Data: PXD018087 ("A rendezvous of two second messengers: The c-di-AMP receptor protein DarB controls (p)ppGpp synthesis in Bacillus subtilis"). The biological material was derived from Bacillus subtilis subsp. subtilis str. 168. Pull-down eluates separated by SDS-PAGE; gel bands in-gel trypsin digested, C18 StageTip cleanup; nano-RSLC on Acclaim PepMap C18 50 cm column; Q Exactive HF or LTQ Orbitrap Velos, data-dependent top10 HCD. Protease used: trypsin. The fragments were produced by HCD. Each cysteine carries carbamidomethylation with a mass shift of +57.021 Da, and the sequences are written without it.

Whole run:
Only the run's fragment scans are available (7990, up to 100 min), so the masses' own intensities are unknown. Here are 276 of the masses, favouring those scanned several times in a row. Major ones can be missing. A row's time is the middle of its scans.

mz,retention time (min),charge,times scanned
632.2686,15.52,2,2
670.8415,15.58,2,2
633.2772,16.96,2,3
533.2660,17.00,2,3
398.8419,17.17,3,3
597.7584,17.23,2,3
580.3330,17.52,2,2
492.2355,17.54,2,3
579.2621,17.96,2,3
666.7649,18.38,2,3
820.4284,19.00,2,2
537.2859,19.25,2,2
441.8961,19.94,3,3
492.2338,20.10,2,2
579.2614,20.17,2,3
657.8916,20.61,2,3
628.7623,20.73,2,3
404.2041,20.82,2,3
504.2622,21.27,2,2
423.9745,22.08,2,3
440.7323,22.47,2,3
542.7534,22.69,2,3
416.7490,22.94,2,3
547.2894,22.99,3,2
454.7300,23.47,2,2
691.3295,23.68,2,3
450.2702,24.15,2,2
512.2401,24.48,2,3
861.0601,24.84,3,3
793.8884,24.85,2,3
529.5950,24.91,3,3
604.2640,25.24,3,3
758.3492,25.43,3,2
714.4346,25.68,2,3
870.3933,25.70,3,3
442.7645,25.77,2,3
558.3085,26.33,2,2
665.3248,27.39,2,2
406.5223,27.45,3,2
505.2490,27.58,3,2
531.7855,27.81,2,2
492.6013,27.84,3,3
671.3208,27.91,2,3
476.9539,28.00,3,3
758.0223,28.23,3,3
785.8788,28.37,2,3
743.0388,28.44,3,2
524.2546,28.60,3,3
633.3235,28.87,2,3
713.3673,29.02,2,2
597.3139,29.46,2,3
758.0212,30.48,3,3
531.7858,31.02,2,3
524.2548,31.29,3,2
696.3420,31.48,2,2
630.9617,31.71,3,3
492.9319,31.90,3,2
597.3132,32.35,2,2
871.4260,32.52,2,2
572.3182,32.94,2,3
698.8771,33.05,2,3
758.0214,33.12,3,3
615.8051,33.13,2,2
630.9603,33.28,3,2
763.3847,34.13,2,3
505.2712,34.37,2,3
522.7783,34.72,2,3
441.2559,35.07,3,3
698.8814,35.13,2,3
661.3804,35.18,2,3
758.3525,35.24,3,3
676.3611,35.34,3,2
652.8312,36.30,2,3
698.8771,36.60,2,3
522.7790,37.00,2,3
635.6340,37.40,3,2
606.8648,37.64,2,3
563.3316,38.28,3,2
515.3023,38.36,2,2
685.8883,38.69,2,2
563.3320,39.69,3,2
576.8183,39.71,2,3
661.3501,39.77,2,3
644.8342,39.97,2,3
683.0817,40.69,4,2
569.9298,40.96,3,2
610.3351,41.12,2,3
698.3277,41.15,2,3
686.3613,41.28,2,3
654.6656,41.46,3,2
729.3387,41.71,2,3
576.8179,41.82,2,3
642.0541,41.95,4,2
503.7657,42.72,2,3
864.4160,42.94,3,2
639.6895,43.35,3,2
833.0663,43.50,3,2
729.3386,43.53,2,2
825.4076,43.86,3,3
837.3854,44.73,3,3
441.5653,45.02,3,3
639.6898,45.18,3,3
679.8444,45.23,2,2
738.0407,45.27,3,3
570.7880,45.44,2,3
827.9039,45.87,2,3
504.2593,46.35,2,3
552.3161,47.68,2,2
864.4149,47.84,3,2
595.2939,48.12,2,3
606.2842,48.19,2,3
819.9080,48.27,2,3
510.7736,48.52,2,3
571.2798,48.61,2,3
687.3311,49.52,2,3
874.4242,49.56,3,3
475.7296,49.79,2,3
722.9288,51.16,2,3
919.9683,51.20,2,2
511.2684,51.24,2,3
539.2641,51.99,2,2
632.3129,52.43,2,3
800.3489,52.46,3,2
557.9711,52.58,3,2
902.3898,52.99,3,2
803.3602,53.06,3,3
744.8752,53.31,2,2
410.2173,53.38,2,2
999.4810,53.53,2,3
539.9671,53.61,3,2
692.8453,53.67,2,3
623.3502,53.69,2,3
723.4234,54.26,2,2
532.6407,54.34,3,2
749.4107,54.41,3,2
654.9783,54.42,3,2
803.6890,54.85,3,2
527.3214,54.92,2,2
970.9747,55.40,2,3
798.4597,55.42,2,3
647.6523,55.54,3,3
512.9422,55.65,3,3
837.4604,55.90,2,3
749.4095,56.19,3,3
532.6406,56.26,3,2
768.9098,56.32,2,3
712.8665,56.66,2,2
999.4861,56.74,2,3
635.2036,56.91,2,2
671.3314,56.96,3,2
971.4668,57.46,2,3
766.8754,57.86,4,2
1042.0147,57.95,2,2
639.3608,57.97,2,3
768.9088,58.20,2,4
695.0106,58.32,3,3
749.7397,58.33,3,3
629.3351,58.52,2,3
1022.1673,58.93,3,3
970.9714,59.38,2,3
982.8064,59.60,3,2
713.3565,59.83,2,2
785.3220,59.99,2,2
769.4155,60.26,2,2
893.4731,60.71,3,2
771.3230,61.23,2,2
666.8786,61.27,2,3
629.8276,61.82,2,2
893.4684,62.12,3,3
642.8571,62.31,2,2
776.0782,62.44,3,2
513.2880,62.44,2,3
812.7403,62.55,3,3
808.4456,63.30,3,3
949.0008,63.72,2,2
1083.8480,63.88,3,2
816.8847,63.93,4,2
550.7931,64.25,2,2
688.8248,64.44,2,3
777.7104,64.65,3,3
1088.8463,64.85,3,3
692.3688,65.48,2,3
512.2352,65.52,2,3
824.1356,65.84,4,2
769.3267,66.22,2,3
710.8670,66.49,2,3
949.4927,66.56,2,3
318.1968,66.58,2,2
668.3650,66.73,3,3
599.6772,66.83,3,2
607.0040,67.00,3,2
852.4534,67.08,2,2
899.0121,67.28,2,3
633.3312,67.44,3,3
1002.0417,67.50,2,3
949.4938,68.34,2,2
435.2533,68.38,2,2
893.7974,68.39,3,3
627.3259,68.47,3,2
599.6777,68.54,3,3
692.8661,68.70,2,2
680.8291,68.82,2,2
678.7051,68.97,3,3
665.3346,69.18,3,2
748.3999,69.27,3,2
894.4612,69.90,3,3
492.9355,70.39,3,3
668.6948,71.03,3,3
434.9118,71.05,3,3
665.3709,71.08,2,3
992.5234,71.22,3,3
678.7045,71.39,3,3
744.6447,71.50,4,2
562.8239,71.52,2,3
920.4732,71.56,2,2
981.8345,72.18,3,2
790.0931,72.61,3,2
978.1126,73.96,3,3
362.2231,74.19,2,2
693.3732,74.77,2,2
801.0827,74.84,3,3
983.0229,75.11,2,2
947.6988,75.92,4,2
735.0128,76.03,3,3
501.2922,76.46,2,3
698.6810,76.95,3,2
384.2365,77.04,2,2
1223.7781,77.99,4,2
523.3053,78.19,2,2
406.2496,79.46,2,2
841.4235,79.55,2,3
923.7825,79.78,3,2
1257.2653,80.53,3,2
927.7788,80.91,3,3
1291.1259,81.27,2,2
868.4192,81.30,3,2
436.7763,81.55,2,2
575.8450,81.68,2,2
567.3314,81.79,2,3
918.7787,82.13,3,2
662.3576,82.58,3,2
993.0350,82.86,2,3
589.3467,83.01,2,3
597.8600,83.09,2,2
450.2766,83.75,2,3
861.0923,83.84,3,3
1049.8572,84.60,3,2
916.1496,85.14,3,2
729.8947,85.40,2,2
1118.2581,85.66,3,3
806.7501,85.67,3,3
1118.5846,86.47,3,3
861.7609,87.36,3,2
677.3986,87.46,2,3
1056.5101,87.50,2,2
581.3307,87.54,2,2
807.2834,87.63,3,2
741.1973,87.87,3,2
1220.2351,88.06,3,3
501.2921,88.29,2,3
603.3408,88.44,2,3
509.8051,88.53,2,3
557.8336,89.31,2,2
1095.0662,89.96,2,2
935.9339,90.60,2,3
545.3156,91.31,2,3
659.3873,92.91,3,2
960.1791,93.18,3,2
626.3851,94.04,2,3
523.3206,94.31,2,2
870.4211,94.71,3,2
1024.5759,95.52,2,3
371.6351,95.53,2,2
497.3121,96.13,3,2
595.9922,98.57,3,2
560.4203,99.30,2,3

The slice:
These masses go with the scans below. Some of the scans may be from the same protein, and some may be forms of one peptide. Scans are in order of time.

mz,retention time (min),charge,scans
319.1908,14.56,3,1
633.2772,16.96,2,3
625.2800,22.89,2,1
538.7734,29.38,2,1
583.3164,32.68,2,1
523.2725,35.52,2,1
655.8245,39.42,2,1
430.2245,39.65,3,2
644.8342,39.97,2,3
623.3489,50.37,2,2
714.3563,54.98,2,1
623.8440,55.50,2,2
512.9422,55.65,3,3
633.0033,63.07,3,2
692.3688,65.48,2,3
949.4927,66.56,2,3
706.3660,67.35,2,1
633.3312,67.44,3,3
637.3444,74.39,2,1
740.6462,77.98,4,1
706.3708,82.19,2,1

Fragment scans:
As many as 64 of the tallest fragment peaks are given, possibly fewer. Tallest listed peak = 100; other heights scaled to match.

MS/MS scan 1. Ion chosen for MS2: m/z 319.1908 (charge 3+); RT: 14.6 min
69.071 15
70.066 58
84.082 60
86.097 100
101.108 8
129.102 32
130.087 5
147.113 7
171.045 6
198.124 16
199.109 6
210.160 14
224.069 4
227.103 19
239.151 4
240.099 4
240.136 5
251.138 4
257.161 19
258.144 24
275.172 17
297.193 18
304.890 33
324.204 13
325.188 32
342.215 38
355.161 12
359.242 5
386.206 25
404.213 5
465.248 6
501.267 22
Peak labels: 147.11 = y1+ +K | 275.17 = y2+ +Q | 404.21 = y3+ +E | 501.27 = y4+ +P | 251.14 = y4++ | 342.22 = b3+ +KVN | 129.10 = y1-H2O+ | 130.09 = y1-NH3+ | 257.16 = y2-H2O+ | 258.14 = y2-NH3+ | 386.21 = y3-H2O+ | 210.16 = b2-H2O+ | 324.20 = b3-H2O+ | 325.19 = b3-NH3+ | 101.11 = a1+ | 199.11 = int PE-CO | 227.10 = int PE | 355.16 = int PEQ | 70.07 = imm(P) | 84.08 = imm(K-NH3) | 86.10 = imm(L/I)
ID: KVNIPEQK [99%]

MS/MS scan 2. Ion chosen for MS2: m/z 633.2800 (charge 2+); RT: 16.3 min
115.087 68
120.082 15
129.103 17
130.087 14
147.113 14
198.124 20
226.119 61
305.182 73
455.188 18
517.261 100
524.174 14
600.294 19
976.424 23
Peak labels: 147.11 = y1+ +K | 305.18 = y3+ +TG | 517.26 = y5+ +PD | 226.12 = b2+ +PQ | 455.19 = b4+ +ND | 129.10 = y1-H2O+ | 130.09 = y1-NH3+ | 600.29 = y6-CH4SO+ | 198.12 = a2+ | 120.08 = imm(F)
ID: PQNDFM(ox)PDTGK [99%]

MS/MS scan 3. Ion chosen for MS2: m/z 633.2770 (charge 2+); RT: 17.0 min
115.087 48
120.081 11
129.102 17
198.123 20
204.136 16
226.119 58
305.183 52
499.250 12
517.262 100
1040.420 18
The same precursor as scan 2. Recurring here: that scan's b2+, y3+ and y5+.
Peak labels: 204.14 = y2+ +GK | 305.18 = y3+ +T | 517.26 = y5+ +PD | 226.12 = b2+ +PQ | 129.10 = y1-H2O+ | 499.25 = y5-H2O+ | 198.12 = a2+ | 120.08 = imm(F)
ID: PQNDFM(ox)PDTGK [90%]

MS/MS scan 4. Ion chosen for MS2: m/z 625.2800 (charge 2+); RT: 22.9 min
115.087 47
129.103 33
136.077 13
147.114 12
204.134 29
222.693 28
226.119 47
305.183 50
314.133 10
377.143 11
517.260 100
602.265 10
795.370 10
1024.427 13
Compared with scan 3, the neutral mass is about 15.99 Da lighter. Recurring here: that scan's b2+, y2+, y3+ and y5+.
Peak labels: 147.11 = y1+ +K | 204.13 = y2+ +G | 305.18 = y3+ +T | 517.26 = y5+ +PD | 795.37 = y7+ +FM | 1024.43 = y9+ +ND | 226.12 = b2+ +PQ | 602.27 = b5+ +NDF | 129.10 = y1-H2O+ | 314.13 = int PDT | 377.14 = int NDF
ID: PQNDFMPDTGK [99%]

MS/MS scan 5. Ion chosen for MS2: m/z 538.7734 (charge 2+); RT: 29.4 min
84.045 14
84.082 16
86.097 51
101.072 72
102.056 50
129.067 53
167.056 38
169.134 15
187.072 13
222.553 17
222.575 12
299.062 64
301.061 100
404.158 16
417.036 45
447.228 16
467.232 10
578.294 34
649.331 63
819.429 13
Peak labels: 578.29 = y4+ | 649.33 = y5+ +A | 819.43 = y7+ +GL | 129.07 = b2+ +GA | 447.23 = y3-NH3+ | 101.07 = a2+ | 187.07 = int EG | 404.16 = int ANW(diox) | 84.05 = imm(E-H2O) | 84.08 = imm(K-NH3) | 86.10 = imm(L/I) | 102.06 = imm(E)
ID: GAEGLANW(diox)VK [40%] or another sequence or form [60%]

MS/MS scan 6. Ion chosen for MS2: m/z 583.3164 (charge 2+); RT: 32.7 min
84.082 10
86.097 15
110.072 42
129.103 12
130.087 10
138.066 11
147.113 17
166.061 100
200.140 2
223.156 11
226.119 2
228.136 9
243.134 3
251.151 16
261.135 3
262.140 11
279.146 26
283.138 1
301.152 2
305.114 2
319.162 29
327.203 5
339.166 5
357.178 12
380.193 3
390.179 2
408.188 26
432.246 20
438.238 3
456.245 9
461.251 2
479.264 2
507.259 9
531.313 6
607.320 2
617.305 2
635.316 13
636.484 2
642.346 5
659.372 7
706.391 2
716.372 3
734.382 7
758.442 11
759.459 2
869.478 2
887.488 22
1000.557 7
Peak labels: 147.11 = y1+ +K | 262.14 = y2+ +D | 319.16 = y3+ +G | 432.25 = y4+ +I | 531.31 = y5+ +V | 659.37 = y6+ +Q | 758.44 = y7+ +V | 887.49 = y8+ +E | 1000.56 = y9+ +I | 166.06 = b1+ +(fo)-H | 279.15 = b2+ +I | 408.19 = b3+ +E | 507.26 = b4+ +V | 635.32 = b5+ +Q | 734.38 = b6+ +V | 129.10 = y1-H2O+ | 130.09 = y1-NH3+ | 301.15 = y3-H2O+ | 642.35 = y6-NH3+ | 869.48 = y8-H2O+ | 261.14 = b2-H2O+ | 390.18 = b3-H2O+ | 617.31 = b5-H2O+ | 716.37 = b6-H2O+ | 138.07 = a1+ | 251.15 = a2+ | 380.19 = a3+ | 479.26 = a4+ | 607.32 = a5+ | 706.39 = a6+ | 200.14 = int VQ-CO | 228.14 = int VQ | 243.13 = int IE | 327.20 = int VQV | 339.17 = int EVQ-H2O | 357.18 = int EVQ | 456.25 = int EVQV | 84.08 = imm(K-NH3) | 86.10 = imm(L/I) | 110.07 = imm(H)
ID: (fo)-HIEVQVIGDK [90%]

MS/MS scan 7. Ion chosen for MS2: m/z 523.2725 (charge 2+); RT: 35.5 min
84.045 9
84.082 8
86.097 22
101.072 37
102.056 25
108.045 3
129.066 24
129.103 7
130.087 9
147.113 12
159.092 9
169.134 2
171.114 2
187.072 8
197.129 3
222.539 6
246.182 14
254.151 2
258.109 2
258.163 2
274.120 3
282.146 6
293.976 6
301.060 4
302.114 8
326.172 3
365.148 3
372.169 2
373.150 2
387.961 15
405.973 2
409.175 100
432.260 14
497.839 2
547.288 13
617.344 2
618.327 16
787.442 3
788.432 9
Peak labels: 147.11 = y1+ +K | 246.18 = y2+ +V | 432.26 = y3+ +W | 547.29 = y4+ +N(deam) | 618.33 = y5+ +A | 788.43 = y7+ +GL | 129.07 = b2+ +GA | 258.11 = b3+ +E | 129.10 = y1-H2O+ | 130.09 = y1-NH3+ | 101.07 = a2+ | 171.11 = int GL | 187.07 = int EG | 274.12 = int N(deam)W-CO | 302.11 = int N(deam)W | 373.15 = int AN(deam)W | 84.05 = imm(E-H2O) | 84.08 = imm(K-NH3) | 86.10 = imm(L/I) | 102.06 = imm(E) | 159.09 = imm(W)
ID: GAEGLAN(deam)WVK [99%]

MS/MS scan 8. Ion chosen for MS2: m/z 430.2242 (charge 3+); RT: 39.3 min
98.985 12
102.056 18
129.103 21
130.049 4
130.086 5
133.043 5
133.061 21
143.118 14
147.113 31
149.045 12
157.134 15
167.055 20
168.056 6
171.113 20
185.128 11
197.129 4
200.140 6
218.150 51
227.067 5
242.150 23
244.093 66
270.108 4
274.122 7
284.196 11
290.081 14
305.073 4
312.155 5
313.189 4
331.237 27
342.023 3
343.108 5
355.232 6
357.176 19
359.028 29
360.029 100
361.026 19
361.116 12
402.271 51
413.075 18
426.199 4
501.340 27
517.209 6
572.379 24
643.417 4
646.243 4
Peak labels: 147.11 = y1+ +K | 218.15 = y2+ +A | 331.24 = y3+ +L | 402.27 = y4+ +A | 501.34 = y5+ +V | 572.38 = y6+ +A | 643.42 = y7+ +A | 244.09 = b2+ +DQ | 357.18 = b3+ +I | 517.21 = b4+ +C | 129.10 = y1-H2O+ | 130.09 = y1-NH3+ | 200.14 = y2-H2O+ | 227.07 = b2-NH3+ | 143.12 = int AV-CO | 157.13 = int AL-CO | 171.11 = int AV | 185.13 = int AL | 242.15 = int QI | 274.12 = int IC | 284.20 = int VAL | 290.08 = int CE | 313.19 = int AAVA | 343.11 = int CEA-H2O | 355.23 = int AVAL | 361.12 = int CEA | 102.06 = imm(E) | 133.04 = imm(C(cam))
ID: DQICEAAVALAK [99%]

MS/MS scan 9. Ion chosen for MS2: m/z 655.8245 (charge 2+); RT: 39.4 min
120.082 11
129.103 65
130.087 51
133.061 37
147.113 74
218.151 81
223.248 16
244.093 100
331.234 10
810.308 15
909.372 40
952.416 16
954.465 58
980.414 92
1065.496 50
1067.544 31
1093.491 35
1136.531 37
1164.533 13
Compared with scan 8, this peptide measures about 21.98 Da heavier. Shared peaks include that scan's b2+, y1+, y2+ and y3+.
Peak labels: 147.11 = y1+ +K | 218.15 = y2+ +A | 331.23 = y3+ +L | 954.47 = y9+ | 1067.54 = y10+ +I | 244.09 = b2+ +DQ | 810.31 = b7+ | 909.37 = b8+ +V | 980.41 = b9+ +A | 1093.49 = b10+ +L | 1164.53 = b11+ +A | 129.10 = y1-H2O+ | 130.09 = y1-NH3+ | 952.42 = a9+ | 1065.50 = a10+ | 1136.53 = a11+
ID: DQICEAAVALAK with a sodium ion in place of a proton (+21.982 Da) (unlocalised) [90%]

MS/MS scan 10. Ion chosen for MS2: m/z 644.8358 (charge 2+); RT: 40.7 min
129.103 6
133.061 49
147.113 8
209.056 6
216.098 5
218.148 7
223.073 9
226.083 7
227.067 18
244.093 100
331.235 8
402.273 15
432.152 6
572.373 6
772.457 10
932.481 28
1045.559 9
Same neutral mass as scan 8, at another charge. Recurring here: that scan's b2+, y1+, y2+, y3+, y4+ and y6+.
Peak labels: 147.11 = y1+ +K | 218.15 = y2+ +A | 331.24 = y3+ +L | 402.27 = y4+ +A | 572.37 = y6+ +AV | 772.46 = y8+ +EA | 932.48 = y9+ +C | 1045.56 = y10+ +I | 244.09 = b2+ +DQ | 129.10 = y1-H2O+ | 226.08 = b2-H2O+ | 227.07 = b2-NH3+ | 216.10 = a2+ | 432.15 = int CEAA
ID: DQICEAAVALAK [99%]

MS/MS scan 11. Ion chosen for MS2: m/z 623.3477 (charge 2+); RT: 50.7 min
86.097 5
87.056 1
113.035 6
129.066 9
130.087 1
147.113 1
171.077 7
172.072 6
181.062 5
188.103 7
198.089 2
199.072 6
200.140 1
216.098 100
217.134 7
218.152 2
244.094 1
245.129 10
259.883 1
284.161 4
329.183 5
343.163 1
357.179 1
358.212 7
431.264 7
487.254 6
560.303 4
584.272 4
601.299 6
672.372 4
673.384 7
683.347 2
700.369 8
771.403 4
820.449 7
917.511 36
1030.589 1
Peak labels: 147.11 = y1+ +K | 218.15 = y2+ +A | 431.26 = y4+ +NV | 560.30 = y5+ +E | 673.38 = y6+ +L | 820.45 = y7+ +F | 917.51 = y8+ +P | 1030.59 = y9+ +I | 216.10 = b2+ +TN | 329.18 = b3+ +I | 130.09 = y1-NH3+ | 200.14 = y2-H2O+ | 198.09 = b2-H2O+ | 199.07 = b2-NH3+ | 188.10 = a2+ | 217.13 = int PF-CO | 244.09 = int EN | 245.13 = int PF | 343.16 = int ENV | 357.18 = int LEN | 358.21 = int IPF | 487.25 = int PFLE | 601.30 = int PFLEN | 700.37 = int PFLENV | 86.10 = imm(L/I) | 87.06 = imm(N)
ID: TNIPFLENVAK [99%]

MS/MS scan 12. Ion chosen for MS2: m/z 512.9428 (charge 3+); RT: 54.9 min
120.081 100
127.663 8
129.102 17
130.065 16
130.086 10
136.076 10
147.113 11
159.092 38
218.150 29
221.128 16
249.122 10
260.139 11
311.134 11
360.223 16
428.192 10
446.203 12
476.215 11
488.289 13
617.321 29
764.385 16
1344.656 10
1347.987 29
Peak labels: 147.11 = y1+ +K | 218.15 = y2+ +A | 360.22 = y4+ +AA | 488.29 = y5+ +Q | 617.32 = y6+ +E | 764.39 = y7+ +F | 129.10 = y1-H2O+ | 130.09 = y1-NH3+ | 221.13 = int TF-CO | 249.12 = int TF | 446.20 = int STWA | 476.22 = int FEQA | 120.08 = imm(F) | 159.09 = imm(W)
ID: LSTWALTFEQAAAK [90%]

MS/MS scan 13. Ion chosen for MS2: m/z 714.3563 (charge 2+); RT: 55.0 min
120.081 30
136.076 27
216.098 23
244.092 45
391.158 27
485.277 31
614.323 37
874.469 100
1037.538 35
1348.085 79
Peak labels: 485.28 = y4+ | 614.32 = y5+ +E | 874.47 = y7+ +FI | 1037.54 = y8+ +Y | 244.09 = b2+ +NE | 391.16 = b3+ +F | 216.10 = a2+ | 120.08 = imm(F) | 136.08 = imm(Y)
ID: NEFYFIEVNPR [99%]

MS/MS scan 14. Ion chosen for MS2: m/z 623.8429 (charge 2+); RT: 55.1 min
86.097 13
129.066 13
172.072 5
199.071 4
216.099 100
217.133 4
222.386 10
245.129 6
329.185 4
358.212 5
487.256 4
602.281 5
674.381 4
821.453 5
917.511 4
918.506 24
Compared with scan 11, the neutral mass is about 0.99 Da heavier. The peaks in common include that scan's b2+ and b3+. Moved by the same mass: scan 11's y6+ to 674.38, y7+ to 821.45, y8+ to 918.51.
Peak labels: 674.38 = y6+ | 821.45 = y7+ +F | 918.51 = y8+ +P | 216.10 = b2+ +TN | 329.19 = b3+ +I | 86.10 = imm(L/I)
ID: TNIPFLEN(deam)VAK [65%] or another sequence or form [35%]

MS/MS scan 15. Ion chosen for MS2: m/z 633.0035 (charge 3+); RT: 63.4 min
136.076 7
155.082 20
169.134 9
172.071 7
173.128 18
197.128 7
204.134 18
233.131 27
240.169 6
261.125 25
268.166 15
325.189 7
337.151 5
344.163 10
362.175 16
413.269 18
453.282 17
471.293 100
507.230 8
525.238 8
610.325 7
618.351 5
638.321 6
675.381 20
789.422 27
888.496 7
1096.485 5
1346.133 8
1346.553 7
Peak labels: 204.13 = y2+ +GK | 471.29 = y5+ +PGI | 618.35 = y6+ +F | 675.38 = y7+ +G | 789.42 = y8+ +N | 888.50 = y9+ +V | 261.13 = b2+ +M(ox)L | 362.18 = b3+ +T | 525.24 = b4+ +Y | 638.32 = b5+ +I | 197.13 = b2-CH4SO+ | 344.16 = b3-H2O+ | 507.23 = b4-H2O+ | 233.13 = a2+ | 610.33 = a5+ | 155.08 = int PG | 172.07 = int GN | 268.17 = int PGI | 325.19 = int PGIG | 136.08 = imm(Y)
ID: M(ox)LTYIGNVTVNGFPGIGK [99%]

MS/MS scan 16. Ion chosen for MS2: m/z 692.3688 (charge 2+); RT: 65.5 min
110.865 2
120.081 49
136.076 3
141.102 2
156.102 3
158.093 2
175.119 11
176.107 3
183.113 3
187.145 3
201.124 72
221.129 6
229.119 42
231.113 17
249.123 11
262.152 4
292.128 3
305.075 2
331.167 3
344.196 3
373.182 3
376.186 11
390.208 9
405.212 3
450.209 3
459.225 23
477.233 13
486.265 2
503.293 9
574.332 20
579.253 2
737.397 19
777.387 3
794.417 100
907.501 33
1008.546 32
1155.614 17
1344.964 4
Peak labels: 175.12 = y1+ +R | 262.15 = y2+ +S | 390.21 = y3+ +Q | 503.29 = y4+ +I | 574.33 = y5+ +A | 737.40 = y6+ +Y | 794.42 = y7+ +G | 907.50 = y8+ +I | 1008.55 = y9+ +T | 1155.61 = y10+ +F | 229.12 = b2+ +DI | 376.19 = b3+ +F | 477.23 = b4+ +T | 158.09 = y1-NH3+ | 373.18 = y3-NH3+ | 486.27 = y4-NH3+ | 777.39 = y7-NH3+ | 459.23 = b4-H2O+ | 201.12 = a2+ | 221.13 = int FT-CO | 231.11 = int FT-H2O | 249.12 = int FT | 292.13 = int GYA | 405.21 = int IGYA | 120.08 = imm(F) | 136.08 = imm(Y)
ID: DIFTIGYAIQSR [99%]

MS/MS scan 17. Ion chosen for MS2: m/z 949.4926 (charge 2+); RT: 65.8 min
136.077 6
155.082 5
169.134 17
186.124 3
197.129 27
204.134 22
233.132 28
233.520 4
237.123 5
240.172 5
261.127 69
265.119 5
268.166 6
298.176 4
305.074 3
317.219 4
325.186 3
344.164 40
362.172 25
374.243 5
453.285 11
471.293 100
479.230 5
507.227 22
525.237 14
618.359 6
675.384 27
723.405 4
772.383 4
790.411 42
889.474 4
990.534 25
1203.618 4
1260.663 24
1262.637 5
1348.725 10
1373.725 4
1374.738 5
Against scan 15, this peptide measures about 0.98 Da heavier. Recurring here: that scan's b2+, b3+, b4+, y2+, y5+, y6+ and y7+. Shifted by that mass: that scan's y8+ to 790.41, y9+ to 889.47.
Peak labels: 204.13 = y2+ +GK | 317.22 = y3+ +I | 374.24 = y4+ +G | 471.29 = y5+ +P | 618.36 = y6+ +F | 675.38 = y7+ +G | 790.41 = y8+ +N(deam) | 889.47 = y9+ +V | 990.53 = y10+ +T | 1203.62 = y12+ +NV | 1260.66 = y13+ +G | 1373.73 = y14+ +I | 261.13 = b2+ +M(ox)L | 362.17 = b3+ +T | 525.24 = b4+ +Y | 186.12 = y2-H2O+ | 197.13 = b2-CH4SO+ | 298.18 = b3-CH4SO+ | 344.16 = b3-H2O+ | 507.23 = b4-H2O+ | 233.13 = a2+ | 155.08 = int PG | 237.12 = int TY-CO | 265.12 = int TY | 268.17 = int PGI | 325.19 = int PGIG | 136.08 = imm(Y) | 1374.74 = y14+ isotope
ID: M(ox)LTYIGNVTVN(deam)GFPGIGK [99%]

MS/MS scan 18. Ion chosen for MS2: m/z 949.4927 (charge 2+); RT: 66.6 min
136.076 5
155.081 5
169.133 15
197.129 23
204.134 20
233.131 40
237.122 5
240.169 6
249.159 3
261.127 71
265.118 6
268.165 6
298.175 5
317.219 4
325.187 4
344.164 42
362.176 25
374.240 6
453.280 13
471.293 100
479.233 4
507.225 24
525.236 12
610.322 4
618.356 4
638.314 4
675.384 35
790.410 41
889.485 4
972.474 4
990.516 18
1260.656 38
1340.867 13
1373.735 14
The same precursor as scan 17. Shared peaks include scan 17's y5+, y6+, y7+, y8+, y9+, y10+, y13+ and y14+.
Peak labels: 204.13 = y2+ +GK | 317.22 = y3+ +I | 374.24 = y4+ +G | 471.29 = y5+ +P | 618.36 = y6+ +F | 675.38 = y7+ +G | 790.41 = y8+ +N(deam) | 889.49 = y9+ +V | 990.52 = y10+ +T | 1260.66 = y13+ +GNV | 1373.74 = y14+ +I | 261.13 = b2+ +M(ox)L | 362.18 = b3+ +T | 525.24 = b4+ +Y | 638.31 = b5+ +I | 197.13 = b2-CH4SO+ | 298.18 = b3-CH4SO+ | 344.16 = b3-H2O+ | 507.23 = b4-H2O+ | 233.13 = a2+ | 155.08 = int PG | 237.12 = int TY-CO | 265.12 = int TY | 268.17 = int PGI | 325.19 = int PGIG | 136.08 = imm(Y)
ID: M(ox)LTYIGNVTVN(deam)GFPGIGK [99%]

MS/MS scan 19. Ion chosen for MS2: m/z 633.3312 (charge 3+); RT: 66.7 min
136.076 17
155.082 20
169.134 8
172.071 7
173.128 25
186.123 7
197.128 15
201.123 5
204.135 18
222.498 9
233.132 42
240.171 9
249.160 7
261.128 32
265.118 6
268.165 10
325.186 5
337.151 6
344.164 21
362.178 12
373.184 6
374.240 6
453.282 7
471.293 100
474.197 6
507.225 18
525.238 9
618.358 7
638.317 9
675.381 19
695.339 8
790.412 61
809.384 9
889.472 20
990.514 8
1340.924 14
Same neutral mass as scan 18, in a different charge state and at about the same time. Recurring here: that scan's y2+, y4+, y5+, y6+, y7+, y8+, y9+ and y10+.
Peak labels: 204.14 = y2+ +GK | 374.24 = y4+ +GI | 471.29 = y5+ +P | 618.36 = y6+ +F | 675.38 = y7+ +G | 790.41 = y8+ +N(deam) | 889.47 = y9+ +V | 990.51 = y10+ +T | 261.13 = b2+ +M(ox)L | 362.18 = b3+ +T | 525.24 = b4+ +Y | 638.32 = b5+ +I | 695.34 = b6+ +G | 809.38 = b7+ +N | 186.12 = y2-H2O+ | 197.13 = b2-CH4SO+ | 344.16 = b3-H2O+ | 507.23 = b4-H2O+ | 233.13 = a2+ | 155.08 = int PG | 172.07 = int GN | 173.13 = int VT-CO | 201.12 = int VT | 265.12 = int TY | 268.17 = int PGI | 325.19 = int PGIG | 136.08 = imm(Y)
ID: M(ox)LTYIGNVTVN(deam)GFPGIGK [99%]

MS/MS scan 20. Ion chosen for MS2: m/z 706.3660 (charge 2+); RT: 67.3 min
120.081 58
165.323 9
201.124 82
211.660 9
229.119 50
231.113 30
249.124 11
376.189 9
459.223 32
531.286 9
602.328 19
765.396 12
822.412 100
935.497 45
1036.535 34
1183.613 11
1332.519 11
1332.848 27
Compared with scan 16, this peptide measures about 27.99 Da heavier. Recurring here: that scan's b2+ and b3+. Moved by the same mass: that scan's y4+ to 531.29, y5+ to 602.33, y6+ to 765.40, y7+ to 822.41, y8+ to 935.50.
Peak labels: 531.29 = y4+ | 602.33 = y5+ +A | 765.40 = y6+ +Y | 822.41 = y7+ +G | 935.50 = y8+ +I | 1036.54 = y9+ +T | 1183.61 = y10+ +F | 229.12 = b2+ +DI | 376.19 = b3+ +F | 459.22 = b4-H2O+ | 201.12 = a2+ | 231.11 = int FT-H2O | 249.12 = int FT | 120.08 = imm(F)
ID: DIFTIGYAIQS(fo)R [85%] or another sequence or form [15%]

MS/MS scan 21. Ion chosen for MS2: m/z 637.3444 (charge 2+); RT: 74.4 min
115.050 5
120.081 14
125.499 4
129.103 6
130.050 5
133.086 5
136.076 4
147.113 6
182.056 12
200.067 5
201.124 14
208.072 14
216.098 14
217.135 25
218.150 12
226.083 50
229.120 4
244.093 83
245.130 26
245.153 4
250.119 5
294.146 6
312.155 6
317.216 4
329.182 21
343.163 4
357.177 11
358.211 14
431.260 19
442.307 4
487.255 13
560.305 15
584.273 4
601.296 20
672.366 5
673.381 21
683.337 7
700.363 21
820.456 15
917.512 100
Against scan 11, this peptide measures about 27.99 Da heavier. Recurring here: scan 11's y1+, y2+, y4+, y5+, y6+, y7+ and y8+. Shifted by that mass: scan 11's b2+ to 244.09, b3+ to 357.18.
Peak labels: 147.11 = y1+ +K | 218.15 = y2+ +A | 317.22 = y3+ +V | 431.26 = y4+ +N | 560.31 = y5+ +E | 673.38 = y6+ +L | 820.46 = y7+ +F | 917.51 = y8+ +P | 130.05 = b1+ +(fo)-T | 244.09 = b2+ +N | 357.18 = b3+ +I | 601.30 = b5+ +PF | 129.10 = y1-H2O+ | 201.12 = y2-NH3+ | 226.08 = b2-H2O+ | 584.27 = b5-NH3+ | 216.10 = a2+ | 329.18 = a3+ | 217.14 = int PF-CO | 245.13 = int PF | 343.16 = int ENV | 358.21 = int IPF | 487.26 = int PFLE | 700.36 = int PFLENV | 120.08 = imm(F)
ID: (fo)-TNIPFLENVAK [85%] or another sequence or form [15%]

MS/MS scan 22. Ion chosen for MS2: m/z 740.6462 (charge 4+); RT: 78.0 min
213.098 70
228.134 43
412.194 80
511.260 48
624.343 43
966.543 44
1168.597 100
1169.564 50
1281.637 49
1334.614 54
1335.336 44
Peak labels: 213.10 = y2+ +GH | 412.19 = y4+ +AQ | 511.26 = y5+ +V | 624.34 = y6+ +L | 966.54 = y9+ +TQI | 228.13 = b2+ +VQ | 1281.64 = b11+ | 1168.60 = b21++
ID: VQVEHTITEMITGVDIVQTQILVAQGH [90%]

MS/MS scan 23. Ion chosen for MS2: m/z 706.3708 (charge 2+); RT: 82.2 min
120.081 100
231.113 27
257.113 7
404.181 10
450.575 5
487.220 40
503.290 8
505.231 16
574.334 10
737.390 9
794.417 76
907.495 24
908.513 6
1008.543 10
Relative to scan 16, the neutral mass is about 28.00 Da heavier. The peaks in common include scan 16's y4+, y5+, y6+, y7+, y8+ and y9+. Shifted by that mass: scan 16's b3+ to 404.18, b4+ to 505.23.
Peak labels: 503.29 = y4+ | 574.33 = y5+ +A | 737.39 = y6+ +Y | 794.42 = y7+ +G | 907.50 = y8+ +I | 1008.54 = y9+ +T | 257.11 = b2+ +(fo)-DI | 404.18 = b3+ +F | 505.23 = b4+ +T | 487.22 = b4-H2O+ | 120.08 = imm(F)
ID: (fo)-DIFTIGYAIQSR [90%]

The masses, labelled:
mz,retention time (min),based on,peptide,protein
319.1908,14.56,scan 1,KVNIPEQK,pyc
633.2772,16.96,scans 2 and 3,PQNDFM(ox)PDTGK,pyc
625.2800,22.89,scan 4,PQNDFMPDTGK,pyc
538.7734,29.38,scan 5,GAEGLANW(diox)VK (only a guess),"pyc, if the peptide is right"
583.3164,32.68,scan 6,(fo)-HIEVQVIGDK,pyc
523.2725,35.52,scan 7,GAEGLAN(deam)WVK,pyc
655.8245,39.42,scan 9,DQICEAAVALAK with a sodium ion in place of a proton (+21.982 Da) (unlocalised),pyc
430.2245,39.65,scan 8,DQICEAAVALAK,pyc
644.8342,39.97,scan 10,DQICEAAVALAK,pyc
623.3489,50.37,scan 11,TNIPFLENVAK,pyc
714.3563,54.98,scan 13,NEFYFIEVNPR,pyc
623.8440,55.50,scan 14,TNIPFLEN(deam)VAK (uncertain),"pyc, if the peptide is right"
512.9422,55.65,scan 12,LSTWALTFEQAAAK,pyc
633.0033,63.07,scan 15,M(ox)LTYIGNVTVNGFPGIGK,pyc
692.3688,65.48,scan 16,DIFTIGYAIQSR,pyc
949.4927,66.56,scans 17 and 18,M(ox)LTYIGNVTVN(deam)GFPGIGK,pyc
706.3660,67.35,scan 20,DIFTIGYAIQS(fo)R,pyc
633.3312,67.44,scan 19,M(ox)LTYIGNVTVN(deam)GFPGIGK,pyc
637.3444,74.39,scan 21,(fo)-TNIPFLENVAK,pyc
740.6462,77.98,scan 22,VQVEHTITEMITGVDIVQTQILVAQGH,pyc
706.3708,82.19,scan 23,(fo)-DIFTIGYAIQSR,pyc

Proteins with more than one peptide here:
- Scans 1, 2, 3, 4, 6, 7, 8, 9, 10, 11, 12, 13, 15, 16, 17, 18, 19, 20, 21, 22 and 23: 11 peptides of Pyruvate carboxylase (pyc, Q9KWU4). These scans cover residues 213-222, 258-269, 286-323, 329-348, 354-364, 400-413, 428-438, 471-488 and 520-529 of its 1148 residues. Scans 5 and 14 may belong here too.